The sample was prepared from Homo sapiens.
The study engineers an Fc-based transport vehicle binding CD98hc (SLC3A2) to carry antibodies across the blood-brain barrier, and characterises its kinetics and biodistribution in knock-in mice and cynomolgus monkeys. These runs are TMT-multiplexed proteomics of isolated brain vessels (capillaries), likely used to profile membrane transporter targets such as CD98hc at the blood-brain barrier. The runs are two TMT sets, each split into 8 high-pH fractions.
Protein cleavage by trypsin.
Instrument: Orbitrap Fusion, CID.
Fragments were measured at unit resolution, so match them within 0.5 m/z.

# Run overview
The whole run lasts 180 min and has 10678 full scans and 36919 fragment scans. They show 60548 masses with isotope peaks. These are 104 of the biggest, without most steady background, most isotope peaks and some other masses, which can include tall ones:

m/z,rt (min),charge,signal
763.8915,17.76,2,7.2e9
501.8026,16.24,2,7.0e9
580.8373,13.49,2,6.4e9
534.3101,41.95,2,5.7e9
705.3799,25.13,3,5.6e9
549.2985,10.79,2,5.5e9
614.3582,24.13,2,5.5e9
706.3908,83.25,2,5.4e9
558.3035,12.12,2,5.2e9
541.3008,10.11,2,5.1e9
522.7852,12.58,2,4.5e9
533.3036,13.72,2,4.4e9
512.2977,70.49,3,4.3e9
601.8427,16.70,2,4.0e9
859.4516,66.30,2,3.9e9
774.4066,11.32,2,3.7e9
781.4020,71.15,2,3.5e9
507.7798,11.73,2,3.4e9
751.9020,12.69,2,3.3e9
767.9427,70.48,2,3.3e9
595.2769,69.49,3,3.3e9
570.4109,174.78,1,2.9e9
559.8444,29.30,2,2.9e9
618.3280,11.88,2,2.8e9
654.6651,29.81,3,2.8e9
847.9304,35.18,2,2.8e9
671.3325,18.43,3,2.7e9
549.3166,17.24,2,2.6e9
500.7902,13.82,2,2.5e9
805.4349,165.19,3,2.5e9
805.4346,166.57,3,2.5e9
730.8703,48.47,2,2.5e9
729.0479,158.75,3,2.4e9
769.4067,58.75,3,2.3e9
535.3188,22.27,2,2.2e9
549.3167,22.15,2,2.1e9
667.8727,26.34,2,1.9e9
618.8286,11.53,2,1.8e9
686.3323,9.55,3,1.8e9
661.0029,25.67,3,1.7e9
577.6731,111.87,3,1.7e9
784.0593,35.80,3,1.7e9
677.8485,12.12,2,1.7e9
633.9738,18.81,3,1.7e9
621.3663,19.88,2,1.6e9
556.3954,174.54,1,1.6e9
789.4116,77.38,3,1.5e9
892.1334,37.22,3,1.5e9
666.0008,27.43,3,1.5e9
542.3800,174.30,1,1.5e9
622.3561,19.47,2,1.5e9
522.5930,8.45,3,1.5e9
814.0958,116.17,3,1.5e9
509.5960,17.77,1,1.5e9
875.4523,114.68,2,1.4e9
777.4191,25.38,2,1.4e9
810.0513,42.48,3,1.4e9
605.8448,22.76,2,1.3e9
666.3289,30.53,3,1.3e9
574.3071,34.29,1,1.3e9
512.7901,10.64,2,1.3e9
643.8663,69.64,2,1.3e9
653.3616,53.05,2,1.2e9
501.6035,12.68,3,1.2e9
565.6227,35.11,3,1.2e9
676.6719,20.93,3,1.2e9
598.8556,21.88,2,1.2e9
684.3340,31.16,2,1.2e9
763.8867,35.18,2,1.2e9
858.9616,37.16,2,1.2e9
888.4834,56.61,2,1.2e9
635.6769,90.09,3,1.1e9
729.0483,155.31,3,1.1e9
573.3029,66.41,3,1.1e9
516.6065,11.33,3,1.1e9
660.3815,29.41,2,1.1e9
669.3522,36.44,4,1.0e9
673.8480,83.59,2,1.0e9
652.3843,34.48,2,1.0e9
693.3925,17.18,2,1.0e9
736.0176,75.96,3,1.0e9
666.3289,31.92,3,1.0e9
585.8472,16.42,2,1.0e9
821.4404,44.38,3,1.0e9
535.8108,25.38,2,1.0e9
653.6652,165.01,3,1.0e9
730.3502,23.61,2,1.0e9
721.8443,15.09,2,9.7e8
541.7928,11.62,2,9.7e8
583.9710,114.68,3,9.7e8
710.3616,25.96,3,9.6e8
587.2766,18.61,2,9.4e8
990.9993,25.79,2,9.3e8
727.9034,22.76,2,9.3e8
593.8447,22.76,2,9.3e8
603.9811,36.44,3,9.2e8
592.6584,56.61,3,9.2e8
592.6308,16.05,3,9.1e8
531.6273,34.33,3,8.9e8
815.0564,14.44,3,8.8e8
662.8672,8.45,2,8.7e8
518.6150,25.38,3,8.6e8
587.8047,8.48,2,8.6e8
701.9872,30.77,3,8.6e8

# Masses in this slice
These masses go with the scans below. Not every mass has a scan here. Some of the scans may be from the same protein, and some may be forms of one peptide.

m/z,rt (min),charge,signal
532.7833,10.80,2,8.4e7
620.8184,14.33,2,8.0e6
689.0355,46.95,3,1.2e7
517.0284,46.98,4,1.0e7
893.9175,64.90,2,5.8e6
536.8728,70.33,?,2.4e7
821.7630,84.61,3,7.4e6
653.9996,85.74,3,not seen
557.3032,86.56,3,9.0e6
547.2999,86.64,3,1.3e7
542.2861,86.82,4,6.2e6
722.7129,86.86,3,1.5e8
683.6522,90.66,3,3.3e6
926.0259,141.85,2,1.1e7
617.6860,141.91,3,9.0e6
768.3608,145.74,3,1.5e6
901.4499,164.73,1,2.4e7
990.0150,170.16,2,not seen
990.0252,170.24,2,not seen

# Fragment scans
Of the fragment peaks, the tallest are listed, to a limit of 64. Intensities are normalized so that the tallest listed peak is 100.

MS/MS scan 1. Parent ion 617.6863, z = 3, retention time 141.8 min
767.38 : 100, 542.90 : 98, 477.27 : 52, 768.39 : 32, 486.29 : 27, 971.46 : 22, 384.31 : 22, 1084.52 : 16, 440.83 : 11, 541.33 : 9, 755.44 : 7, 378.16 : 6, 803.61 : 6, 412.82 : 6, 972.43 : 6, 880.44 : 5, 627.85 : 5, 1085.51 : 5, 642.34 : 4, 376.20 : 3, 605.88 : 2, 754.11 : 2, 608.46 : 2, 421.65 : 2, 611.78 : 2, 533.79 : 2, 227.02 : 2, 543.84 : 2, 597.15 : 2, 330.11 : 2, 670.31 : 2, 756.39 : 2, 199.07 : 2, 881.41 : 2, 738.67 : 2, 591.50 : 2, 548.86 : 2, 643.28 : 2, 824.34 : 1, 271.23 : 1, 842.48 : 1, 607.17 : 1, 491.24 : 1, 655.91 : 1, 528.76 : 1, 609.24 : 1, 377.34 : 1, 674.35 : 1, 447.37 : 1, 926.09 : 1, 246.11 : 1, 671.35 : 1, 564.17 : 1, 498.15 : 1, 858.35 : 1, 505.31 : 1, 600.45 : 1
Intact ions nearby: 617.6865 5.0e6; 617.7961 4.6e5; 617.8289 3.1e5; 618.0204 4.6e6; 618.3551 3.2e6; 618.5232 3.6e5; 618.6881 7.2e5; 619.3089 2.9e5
Best candidate: (+229.16)-DTPVLSELPEPVVAR [0.99]
Source protein: Adipocyte enhancer-binding protein 1 (AEBP1, Q8IUX7)
Labelled peaks:
378.16: b5++
384.31: y7++
421.65: b6++
440.83: y8++
477.27: b7-H2O++
486.29: b7++
533.79: b8-H2O++
541.33: y5
542.90: b8++
611.78: precursor-H2O+++
642.34: b4
643.28: b4 iso1
755.44: b5
756.39: b5 iso1
767.38: y7
768.39: y7 iso1
803.61: b13++
880.44: y8
881.41: y8 iso1
971.46: b7
972.43: b7 iso1
1084.52: b8
1085.51: b8 iso1

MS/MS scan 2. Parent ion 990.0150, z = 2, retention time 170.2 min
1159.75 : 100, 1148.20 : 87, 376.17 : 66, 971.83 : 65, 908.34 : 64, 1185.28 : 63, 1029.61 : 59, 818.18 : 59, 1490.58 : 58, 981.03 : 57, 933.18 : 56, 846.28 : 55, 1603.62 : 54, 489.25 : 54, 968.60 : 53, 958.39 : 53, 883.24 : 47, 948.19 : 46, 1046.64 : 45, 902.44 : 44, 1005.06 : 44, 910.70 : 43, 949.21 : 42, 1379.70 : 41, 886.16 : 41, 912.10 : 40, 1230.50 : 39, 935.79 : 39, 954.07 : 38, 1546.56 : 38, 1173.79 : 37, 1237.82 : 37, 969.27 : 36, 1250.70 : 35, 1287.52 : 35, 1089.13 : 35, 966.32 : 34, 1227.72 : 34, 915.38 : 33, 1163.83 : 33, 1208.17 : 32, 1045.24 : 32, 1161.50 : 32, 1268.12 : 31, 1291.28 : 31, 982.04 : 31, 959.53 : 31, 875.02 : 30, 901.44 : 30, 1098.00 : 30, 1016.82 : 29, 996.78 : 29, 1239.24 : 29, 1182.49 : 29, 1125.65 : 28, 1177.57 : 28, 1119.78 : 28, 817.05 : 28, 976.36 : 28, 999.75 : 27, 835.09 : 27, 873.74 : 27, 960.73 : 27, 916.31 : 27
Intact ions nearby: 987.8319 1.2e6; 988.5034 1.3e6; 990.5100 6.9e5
Best candidate: SAELGC(+57.02)TVDEVESLIK(+229.16) [0.65]
Source protein: Spectrin beta chain, non-erythrocytic 2 (SPTBN2, O15020), if the peptide is right
Labelled peaks:
376.17: y1
489.25: y2
818.18: b8 or y5
846.28: y13++
933.18: b9
981.03: precursor-H2O++
1046.64: y7
1161.50: y8
1490.58: b14
1603.62: b15

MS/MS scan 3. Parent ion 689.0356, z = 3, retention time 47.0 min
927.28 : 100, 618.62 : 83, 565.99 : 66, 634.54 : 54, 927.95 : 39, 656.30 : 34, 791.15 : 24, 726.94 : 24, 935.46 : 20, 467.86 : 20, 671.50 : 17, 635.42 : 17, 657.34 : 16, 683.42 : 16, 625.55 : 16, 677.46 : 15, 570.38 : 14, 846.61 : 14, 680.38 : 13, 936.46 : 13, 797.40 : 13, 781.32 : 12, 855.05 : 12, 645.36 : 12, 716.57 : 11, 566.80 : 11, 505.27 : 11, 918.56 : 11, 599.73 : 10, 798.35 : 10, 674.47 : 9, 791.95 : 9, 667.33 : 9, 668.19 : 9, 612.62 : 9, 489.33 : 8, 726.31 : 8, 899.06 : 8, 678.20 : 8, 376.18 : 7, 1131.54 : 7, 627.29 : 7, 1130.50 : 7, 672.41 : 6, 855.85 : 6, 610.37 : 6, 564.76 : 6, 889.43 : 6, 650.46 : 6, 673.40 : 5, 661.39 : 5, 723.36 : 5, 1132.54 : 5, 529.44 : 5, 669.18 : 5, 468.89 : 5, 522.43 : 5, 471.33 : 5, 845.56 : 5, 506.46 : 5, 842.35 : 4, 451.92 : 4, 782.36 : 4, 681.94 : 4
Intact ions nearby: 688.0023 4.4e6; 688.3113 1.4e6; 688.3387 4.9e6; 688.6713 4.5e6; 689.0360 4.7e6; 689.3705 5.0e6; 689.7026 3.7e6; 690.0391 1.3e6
Best candidate: VLGSQEALHPVHYEEK(+229.16) [0.99]
Source protein: Amine oxidase [flavin-containing] A (MAOA, P21397)
Labelled peaks:
376.18: y1
505.27: y2
506.46: y2 iso1
565.99: y7++ or b11++
618.62: y14+++
634.54: y8++ or y3
656.30: y15+++
667.33: b7-H2O
716.57: b13++
726.31: y10++
781.32: b14++ or b8-NH3
791.15: y11++
797.40: y4
845.56: b15++
855.05: y12++
927.28: y14++
935.46: b9
936.46: b9 iso1
1130.50: y7
1131.54: b11
1132.54: b11 iso1

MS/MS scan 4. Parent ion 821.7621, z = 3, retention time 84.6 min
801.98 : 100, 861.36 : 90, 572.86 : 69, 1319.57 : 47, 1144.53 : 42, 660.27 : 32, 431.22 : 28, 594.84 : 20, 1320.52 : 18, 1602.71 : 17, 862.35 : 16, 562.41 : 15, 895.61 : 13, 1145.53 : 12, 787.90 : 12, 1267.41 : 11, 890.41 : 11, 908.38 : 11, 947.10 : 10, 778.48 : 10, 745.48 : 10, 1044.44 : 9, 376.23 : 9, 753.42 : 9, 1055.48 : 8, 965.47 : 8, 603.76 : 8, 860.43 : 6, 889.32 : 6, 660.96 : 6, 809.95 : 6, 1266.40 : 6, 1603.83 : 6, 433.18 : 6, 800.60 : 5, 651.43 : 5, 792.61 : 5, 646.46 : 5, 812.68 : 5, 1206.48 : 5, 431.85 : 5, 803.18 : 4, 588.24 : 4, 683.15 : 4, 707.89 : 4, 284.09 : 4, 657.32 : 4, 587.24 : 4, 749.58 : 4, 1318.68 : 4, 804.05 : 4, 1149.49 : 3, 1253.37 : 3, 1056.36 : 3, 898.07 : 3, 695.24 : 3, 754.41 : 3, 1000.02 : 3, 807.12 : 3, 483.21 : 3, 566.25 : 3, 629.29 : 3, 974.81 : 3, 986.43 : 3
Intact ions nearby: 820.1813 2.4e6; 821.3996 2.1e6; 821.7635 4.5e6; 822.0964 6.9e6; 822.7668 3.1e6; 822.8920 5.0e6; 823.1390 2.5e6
Best candidate: (+229.16)-EGPP(+15.99)GPQGPSGLP(+15.99)GIP(+15.99)GEEGK(+229.16) [0.65]
Source protein: Collagen alpha-1(XXII) chain (COL22A1, Q8NFW1), if the peptide is right
Labelled peaks:
376.23: y1
431.22: y6++
433.18: y2
562.41: y3
566.25: b10-H2O++
572.86: y9++
594.84: b11-H2O++
603.76: b11++
629.29: y10++
651.43: b12-H2O++
660.27: b12++
683.15: b5
707.89: b13-H2O++
745.48: b14++
778.48: y14++
801.98: b15++
861.36: y6
862.35: y6 iso1
890.41: b7-H2O
908.38: b7
965.47: b8
1044.44: b20++ or b9-H2O
1144.53: y9
1145.53: y9 iso1
1149.49: b10
1206.48: b11
1319.57: b12
1320.52: b12 iso1
1602.71: b15
1603.83: b15 iso1

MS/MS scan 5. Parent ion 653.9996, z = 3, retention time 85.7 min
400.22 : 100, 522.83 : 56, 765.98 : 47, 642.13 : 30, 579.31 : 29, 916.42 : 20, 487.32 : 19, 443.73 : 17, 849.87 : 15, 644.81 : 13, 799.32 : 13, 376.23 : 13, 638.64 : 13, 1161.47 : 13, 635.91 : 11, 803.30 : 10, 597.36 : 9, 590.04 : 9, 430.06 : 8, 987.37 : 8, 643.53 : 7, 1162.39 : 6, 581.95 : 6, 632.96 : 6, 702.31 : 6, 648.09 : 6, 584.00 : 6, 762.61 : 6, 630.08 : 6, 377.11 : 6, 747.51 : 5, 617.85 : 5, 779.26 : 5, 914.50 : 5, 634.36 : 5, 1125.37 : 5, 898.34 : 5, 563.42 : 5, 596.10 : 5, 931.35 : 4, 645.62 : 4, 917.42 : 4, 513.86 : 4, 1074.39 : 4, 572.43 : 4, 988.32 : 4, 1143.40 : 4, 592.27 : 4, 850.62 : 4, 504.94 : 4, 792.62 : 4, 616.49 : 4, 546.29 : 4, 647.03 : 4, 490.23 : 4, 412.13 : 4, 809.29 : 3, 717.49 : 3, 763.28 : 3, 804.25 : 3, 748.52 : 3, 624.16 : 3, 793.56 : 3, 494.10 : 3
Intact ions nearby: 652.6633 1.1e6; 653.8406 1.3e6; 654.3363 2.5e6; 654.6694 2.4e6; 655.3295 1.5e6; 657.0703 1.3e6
Best candidate: SSSPAPEFLASSPPDNK(+229.16) [0.99]
Source protein: FERM, ARHGEF and pleckstrin domain-containing protein 1 (FARP1, Q9Y4F1)
Labelled peaks:
376.23: y1
400.22: y5++
412.13: b5-H2O
430.06: b5
443.73: y6++
487.32: y7++
490.23: y2
522.83: y8++
579.31: y9++
702.31: y4
717.49: y11++
765.98: y12++
799.32: y5
803.30: b8
804.25: b8 iso1
849.87: y14++
898.34: b9-H2O
916.42: b9
917.42: b9 iso1
987.37: b10
988.32: b10 iso1
1074.39: b11
1161.47: b12
1162.39: b12 iso1

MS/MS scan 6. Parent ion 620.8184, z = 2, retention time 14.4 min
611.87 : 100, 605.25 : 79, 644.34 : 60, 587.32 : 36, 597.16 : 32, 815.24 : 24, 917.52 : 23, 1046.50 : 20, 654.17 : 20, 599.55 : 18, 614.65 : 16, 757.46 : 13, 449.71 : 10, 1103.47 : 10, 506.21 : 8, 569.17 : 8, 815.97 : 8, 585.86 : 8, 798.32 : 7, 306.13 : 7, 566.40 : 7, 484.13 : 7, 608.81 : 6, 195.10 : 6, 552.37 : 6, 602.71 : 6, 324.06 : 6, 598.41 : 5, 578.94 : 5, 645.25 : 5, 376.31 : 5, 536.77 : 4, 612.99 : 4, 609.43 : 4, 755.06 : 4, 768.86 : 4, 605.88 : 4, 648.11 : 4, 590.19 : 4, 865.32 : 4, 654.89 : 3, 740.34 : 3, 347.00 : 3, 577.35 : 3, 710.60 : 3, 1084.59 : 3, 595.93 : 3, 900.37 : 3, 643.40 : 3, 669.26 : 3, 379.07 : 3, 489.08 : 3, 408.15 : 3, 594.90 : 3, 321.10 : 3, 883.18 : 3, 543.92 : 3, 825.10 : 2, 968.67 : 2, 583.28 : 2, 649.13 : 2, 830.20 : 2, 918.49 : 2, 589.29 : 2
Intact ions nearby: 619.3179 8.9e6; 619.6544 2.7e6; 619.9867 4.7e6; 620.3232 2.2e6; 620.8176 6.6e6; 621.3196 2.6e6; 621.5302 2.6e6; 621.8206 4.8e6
Best candidate: HGEC(+57.02)IGPNK(+229.16) [0.99]
Source protein: Nephronectin (NPNT, Q6UXI9)
Labelled peaks:
195.10: b2
306.13: b3-H2O
324.06: b3
376.31: y1
484.13: b4
587.32: y3
597.16: b5
611.87: precursor-H2O++
644.34: y4
645.25: y4 iso1
654.17: b6
757.46: y5
865.32: b8
917.52: y6
918.49: y6 iso1
1046.50: y7
1103.47: y8

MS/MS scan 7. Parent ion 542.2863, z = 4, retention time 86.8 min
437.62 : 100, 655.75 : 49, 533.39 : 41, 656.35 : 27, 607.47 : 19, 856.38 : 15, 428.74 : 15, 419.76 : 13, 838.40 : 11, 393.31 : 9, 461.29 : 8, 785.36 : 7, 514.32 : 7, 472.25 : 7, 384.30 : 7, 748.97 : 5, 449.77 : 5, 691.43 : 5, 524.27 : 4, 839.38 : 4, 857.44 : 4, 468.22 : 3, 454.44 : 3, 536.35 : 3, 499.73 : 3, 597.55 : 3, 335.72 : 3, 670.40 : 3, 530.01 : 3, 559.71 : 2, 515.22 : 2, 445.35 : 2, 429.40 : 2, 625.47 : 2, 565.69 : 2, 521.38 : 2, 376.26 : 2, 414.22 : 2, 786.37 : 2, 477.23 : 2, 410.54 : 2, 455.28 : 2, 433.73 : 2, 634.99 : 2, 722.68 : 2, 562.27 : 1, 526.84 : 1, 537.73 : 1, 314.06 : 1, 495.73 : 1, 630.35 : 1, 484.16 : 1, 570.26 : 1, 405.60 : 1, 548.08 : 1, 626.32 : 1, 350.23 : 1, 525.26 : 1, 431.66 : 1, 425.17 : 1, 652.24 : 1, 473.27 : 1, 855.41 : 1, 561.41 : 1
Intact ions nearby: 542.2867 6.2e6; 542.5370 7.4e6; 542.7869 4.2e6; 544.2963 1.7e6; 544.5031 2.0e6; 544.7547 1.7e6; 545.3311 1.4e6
Best candidate: (+229.16)-EIPTDAPWEAQHADK(+229.16) [0.99]
Source protein: Amine oxidase [flavin-containing] A (MAOA, P21397)
Labelled peaks:
376.26: y1
393.31: b5++
428.74: b6++
437.62: y9+++
472.25: b2
473.27: b2 iso1
514.32: y7++
533.39: y12+++
607.47: y8++
655.75: y9++
691.43: y10++
748.97: y11++
785.36: b5
786.37: b5 iso1
838.40: b13++ or b6-H2O
856.38: b6
857.44: b6 iso1

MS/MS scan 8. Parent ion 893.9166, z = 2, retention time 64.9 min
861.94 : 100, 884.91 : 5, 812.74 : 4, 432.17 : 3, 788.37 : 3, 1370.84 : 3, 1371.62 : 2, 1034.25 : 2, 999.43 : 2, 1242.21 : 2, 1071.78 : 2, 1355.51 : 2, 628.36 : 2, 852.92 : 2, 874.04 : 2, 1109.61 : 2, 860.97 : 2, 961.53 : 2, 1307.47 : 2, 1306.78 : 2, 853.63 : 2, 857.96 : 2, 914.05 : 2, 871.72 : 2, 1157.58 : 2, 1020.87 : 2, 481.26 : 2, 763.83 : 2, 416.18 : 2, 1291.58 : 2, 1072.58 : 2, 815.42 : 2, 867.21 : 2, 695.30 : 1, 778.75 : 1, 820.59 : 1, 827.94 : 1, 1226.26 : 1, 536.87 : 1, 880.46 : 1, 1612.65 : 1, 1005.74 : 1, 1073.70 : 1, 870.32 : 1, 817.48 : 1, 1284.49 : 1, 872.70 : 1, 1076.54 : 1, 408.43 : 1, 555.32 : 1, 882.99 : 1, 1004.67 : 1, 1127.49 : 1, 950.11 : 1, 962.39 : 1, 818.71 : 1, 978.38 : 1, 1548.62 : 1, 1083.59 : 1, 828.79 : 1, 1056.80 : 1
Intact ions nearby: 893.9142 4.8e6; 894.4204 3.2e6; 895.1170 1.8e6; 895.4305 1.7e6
Best candidate: (+229.16)-WSGYM(+15.99)EGAVEAGER [0.90]
Source protein: Amine oxidase [flavin-containing] A (MAOA, P21397) (or a close relative)
Labelled peaks:
432.17: y4
788.37: y8
884.91: precursor-H2O++
999.43: b6
1355.51: b10

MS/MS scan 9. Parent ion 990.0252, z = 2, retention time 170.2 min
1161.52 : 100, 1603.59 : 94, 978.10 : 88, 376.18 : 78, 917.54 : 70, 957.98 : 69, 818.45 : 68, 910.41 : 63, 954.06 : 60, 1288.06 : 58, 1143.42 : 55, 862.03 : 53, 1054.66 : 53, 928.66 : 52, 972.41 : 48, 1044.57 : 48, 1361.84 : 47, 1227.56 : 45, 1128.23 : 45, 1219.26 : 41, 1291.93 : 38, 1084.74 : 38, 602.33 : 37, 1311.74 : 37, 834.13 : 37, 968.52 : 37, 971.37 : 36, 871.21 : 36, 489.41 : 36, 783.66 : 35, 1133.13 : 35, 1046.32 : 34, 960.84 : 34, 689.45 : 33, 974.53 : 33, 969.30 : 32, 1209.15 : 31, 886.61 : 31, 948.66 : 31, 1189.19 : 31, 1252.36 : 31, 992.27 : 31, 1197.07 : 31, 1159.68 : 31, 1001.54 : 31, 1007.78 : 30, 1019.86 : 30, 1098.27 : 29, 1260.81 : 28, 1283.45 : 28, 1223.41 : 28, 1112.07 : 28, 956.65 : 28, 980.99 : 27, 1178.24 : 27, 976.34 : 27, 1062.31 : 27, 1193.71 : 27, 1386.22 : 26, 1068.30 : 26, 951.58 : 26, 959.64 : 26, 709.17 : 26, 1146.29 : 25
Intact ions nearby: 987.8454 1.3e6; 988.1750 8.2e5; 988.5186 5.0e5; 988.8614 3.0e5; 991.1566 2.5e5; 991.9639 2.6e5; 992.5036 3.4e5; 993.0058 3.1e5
Best candidate: SAELGC(+57.02)TVDEVESLIK(+229.16) [0.90]
Source protein: Spectrin beta chain, non-erythrocytic 2 (SPTBN2, O15020)
Labelled peaks:
376.18: y1
489.41: y2
602.33: y3
689.45: y4
818.45: y5
917.54: y6
980.99: precursor-H2O++
1046.32: y7
1062.31: b10
1161.52: y8
1260.81: y9
1361.84: y10
1603.59: b15

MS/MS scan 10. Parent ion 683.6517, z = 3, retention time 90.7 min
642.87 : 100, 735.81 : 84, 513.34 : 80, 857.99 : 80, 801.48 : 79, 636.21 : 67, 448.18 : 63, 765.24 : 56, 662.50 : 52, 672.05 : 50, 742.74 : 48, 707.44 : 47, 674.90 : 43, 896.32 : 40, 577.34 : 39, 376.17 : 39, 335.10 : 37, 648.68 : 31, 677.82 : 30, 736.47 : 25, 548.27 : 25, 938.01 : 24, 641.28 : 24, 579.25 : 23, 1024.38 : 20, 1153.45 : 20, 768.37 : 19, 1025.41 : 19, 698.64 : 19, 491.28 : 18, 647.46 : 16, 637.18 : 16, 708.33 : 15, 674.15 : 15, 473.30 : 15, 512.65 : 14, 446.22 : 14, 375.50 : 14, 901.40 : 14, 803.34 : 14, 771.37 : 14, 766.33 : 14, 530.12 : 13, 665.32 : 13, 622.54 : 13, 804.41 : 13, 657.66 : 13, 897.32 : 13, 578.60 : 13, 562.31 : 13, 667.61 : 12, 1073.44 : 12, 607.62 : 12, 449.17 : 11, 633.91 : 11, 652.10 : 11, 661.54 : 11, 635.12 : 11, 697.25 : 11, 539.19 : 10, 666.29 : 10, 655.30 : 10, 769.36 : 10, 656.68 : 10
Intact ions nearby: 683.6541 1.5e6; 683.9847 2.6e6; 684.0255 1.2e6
Best candidate: (+229.16)-GPEPSAQEQMEGMLC(+57.02)R [0.99]
Source protein: Spectrin beta chain, non-erythrocytic 2 (SPTBN2, O15020)
Labelled peaks:
335.10: y2
448.18: y3
449.17: y3 iso1
512.65: y8++
513.34: b8++ or b3
577.34: y9++ or b9++
579.25: y4
633.91: b10-H2O++
636.21: y5
637.18: y5 iso1
641.28: y10++
642.87: b10++
677.82: precursor-H2O+++
697.25: b5
707.44: b11++
735.81: b12++
765.24: y6
766.33: y6 iso1
768.37: b6
769.36: b6 iso1
801.48: b13++
857.99: b14++
896.32: y7
897.32: y7 iso1
938.01: b15++
1024.38: y8
1153.45: y9 or b9

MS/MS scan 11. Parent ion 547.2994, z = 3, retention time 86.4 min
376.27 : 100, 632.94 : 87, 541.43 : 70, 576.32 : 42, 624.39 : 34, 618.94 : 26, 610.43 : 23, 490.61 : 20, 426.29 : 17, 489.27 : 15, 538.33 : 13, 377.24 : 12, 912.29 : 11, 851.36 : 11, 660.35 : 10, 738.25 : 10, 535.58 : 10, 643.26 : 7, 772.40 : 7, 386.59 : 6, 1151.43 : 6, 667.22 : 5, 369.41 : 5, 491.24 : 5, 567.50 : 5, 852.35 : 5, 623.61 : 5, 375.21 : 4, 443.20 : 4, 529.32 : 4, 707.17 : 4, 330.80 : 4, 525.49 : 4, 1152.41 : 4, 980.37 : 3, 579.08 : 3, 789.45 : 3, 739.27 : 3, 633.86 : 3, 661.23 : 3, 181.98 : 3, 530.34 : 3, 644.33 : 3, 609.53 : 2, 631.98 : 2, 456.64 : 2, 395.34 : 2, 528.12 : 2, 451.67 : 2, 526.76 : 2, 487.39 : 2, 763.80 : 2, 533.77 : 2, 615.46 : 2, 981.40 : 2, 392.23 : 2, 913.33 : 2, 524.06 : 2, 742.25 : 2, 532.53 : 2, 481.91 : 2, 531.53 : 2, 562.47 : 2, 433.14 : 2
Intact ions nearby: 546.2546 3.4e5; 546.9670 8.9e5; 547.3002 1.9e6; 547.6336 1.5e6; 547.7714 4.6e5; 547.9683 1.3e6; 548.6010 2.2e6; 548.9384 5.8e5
Best candidate: HSEALEALENGIK(+229.16) [0.99]
Source protein: FERM, ARHGEF and pleckstrin domain-containing protein 1 (FARP1, Q9Y4F1)
Labelled peaks:
330.80: y4++
376.27: y1
377.24: y1 iso1
395.34: y5++
426.29: b8++
451.67: y6++
487.39: y7++
489.27: y2
490.61: b9++
529.32: y3-NH3
538.33: b5
541.43: precursor-H2O+++
576.32: b11++
632.94: b12++
660.35: y4
661.23: y4 iso1
667.22: b6
738.25: b7
739.27: b7 iso1
772.40: y5-NH3
789.45: y5
851.36: b8
852.35: b8 iso1
980.37: b9
981.40: b9 iso1
1151.43: b11
1152.41: b11 iso1

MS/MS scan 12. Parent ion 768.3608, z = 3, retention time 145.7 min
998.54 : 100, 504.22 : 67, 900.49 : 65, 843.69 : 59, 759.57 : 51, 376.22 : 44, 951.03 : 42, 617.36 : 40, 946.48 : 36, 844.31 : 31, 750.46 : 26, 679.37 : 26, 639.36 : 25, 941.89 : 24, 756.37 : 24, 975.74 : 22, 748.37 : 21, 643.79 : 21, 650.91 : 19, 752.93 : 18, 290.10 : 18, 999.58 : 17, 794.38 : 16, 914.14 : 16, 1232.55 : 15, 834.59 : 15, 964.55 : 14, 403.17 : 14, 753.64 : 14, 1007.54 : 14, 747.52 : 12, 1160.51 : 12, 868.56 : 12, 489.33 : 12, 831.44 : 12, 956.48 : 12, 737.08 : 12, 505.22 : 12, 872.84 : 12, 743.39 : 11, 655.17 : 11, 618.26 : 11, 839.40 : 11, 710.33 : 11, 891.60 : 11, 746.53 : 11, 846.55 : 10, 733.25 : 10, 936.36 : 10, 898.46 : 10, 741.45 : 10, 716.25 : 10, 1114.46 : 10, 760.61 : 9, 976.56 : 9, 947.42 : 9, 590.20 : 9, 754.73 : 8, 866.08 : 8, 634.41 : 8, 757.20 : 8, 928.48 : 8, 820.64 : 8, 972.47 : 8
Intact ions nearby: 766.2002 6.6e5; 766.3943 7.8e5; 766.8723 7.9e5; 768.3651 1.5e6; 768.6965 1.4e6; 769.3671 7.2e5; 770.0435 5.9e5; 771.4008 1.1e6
Best candidate: (+229.16)-FYVEAC(+57.02)DDGADDVLTIDR [0.99]
Source protein: Phosphatidylinositol-3-phosphatase SAC1 (SACM1L, Q9NTJ5)
Labelled peaks:
290.10: y2
403.17: y3
504.22: y4
505.22: y4 iso1
617.36: y5
618.26: y5 iso1
639.36: b3
643.79: b9++ or y12-H2O++
679.37: b10++
737.08: b11++
794.38: b12++
831.44: y7
839.40: b5
843.69: b13++
900.49: b14++
928.48: y8-H2O
941.89: b15-H2O++
946.48: y8
947.42: y8 iso1
951.03: b15++
998.54: b16-H2O++
1007.54: b16++
1114.46: b7

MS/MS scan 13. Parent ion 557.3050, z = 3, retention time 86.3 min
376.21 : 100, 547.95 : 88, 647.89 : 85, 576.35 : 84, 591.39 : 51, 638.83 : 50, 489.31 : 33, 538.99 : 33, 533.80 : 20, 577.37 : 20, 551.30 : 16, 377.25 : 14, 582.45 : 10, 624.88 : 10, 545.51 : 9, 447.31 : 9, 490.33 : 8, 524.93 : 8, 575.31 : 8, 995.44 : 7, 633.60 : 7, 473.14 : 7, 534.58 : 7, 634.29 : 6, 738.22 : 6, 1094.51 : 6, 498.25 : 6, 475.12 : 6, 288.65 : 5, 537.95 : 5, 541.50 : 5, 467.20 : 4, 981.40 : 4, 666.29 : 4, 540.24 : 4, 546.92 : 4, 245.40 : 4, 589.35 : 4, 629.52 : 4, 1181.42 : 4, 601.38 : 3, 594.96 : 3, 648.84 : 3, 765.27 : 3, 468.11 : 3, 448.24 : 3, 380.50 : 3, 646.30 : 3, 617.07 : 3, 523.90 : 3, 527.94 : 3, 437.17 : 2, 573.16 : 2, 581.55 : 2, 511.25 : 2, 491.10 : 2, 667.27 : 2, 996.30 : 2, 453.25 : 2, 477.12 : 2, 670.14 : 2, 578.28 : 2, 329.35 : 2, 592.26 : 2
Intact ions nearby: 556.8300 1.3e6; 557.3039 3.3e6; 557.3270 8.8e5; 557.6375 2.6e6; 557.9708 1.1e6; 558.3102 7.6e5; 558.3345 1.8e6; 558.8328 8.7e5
Best candidate: GHTGEIGLDDVSLK(+229.16) [0.99]
Source protein: Nephronectin (NPNT, Q6UXI9)
Labelled peaks:
376.21: y1
377.25: y1 iso1
489.31: y2
490.33: y2 iso1
498.25: b10++
547.95: b11++
551.30: precursor-H2O+++
576.35: y3
577.37: y3 iso1
582.45: b12-H2O++
591.39: b12++
634.29: b7-H2O
638.83: b13-H2O++
647.89: b13++
765.27: b8
995.44: b10
996.30: b10 iso1
1094.51: b11
1181.42: b12

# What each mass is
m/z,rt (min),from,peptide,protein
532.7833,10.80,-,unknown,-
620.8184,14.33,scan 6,HGEC(+57.02)IGPNK(+229.16),NPNT
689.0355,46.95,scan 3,VLGSQEALHPVHYEEK(+229.16),MAOA
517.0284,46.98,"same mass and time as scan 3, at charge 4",VLGSQEALHPVHYEEK(+229.16),MAOA
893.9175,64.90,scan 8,(+229.16)-WSGYM(+15.99)EGAVEAGER,MAOA (or a close relative)
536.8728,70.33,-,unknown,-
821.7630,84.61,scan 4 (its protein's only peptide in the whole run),(+229.16)-EGPP(+15.99)GPQGPSGLP(+15.99)GIP(+15.99)GEEGK(+229.16) (uncertain),"COL22A1, if the peptide is right (rests on one peptide)"
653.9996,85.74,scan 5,SSSPAPEFLASSPPDNK(+229.16),FARP1
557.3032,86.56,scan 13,GHTGEIGLDDVSLK(+229.16),NPNT
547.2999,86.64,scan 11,HSEALEALENGIK(+229.16),FARP1
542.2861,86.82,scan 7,(+229.16)-EIPTDAPWEAQHADK(+229.16),MAOA
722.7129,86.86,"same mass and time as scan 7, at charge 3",(+229.16)-EIPTDAPWEAQHADK(+229.16),MAOA
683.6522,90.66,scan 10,(+229.16)-GPEPSAQEQMEGMLC(+57.02)R,SPTBN2
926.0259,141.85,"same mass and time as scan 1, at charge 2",(+229.16)-DTPVLSELPEPVVAR,AEBP1
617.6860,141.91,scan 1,(+229.16)-DTPVLSELPEPVVAR,AEBP1
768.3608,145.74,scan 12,(+229.16)-FYVEAC(+57.02)DDGADDVLTIDR,SACM1L
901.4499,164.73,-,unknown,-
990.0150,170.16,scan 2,SAELGC(+57.02)TVDEVESLIK(+229.16) (uncertain),"SPTBN2, if the peptide is right"
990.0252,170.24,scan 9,SAELGC(+57.02)TVDEVESLIK(+229.16),SPTBN2

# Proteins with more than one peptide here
- Scans 3, 7 and 8: 3 peptides of Amine oxidase [flavin-containing] A (MAOA, P21397). These scans cover residues 137-151, 380-395 and 441-454 of its 527 residues. 1 of the peptides could also come from a close relative.
- Scans 5 and 11: 2 peptides of FERM, ARHGEF and pleckstrin domain-containing protein 1 (FARP1, Q9Y4F1). These scans cover residues 644-656 and 861-877 of its 1045 residues.
- Scans 6 and 13: 2 peptides of Nephronectin (NPNT, Q6UXI9). These scans cover residues 66-74 and 544-557 of its 565 residues.
- Scans 9 and 10: 2 peptides of Spectrin beta chain, non-erythrocytic 2 (SPTBN2, O15020). These scans cover residues 2038-2053 and 2212-2227 of its 2390 residues. Scan 2 may belong here too.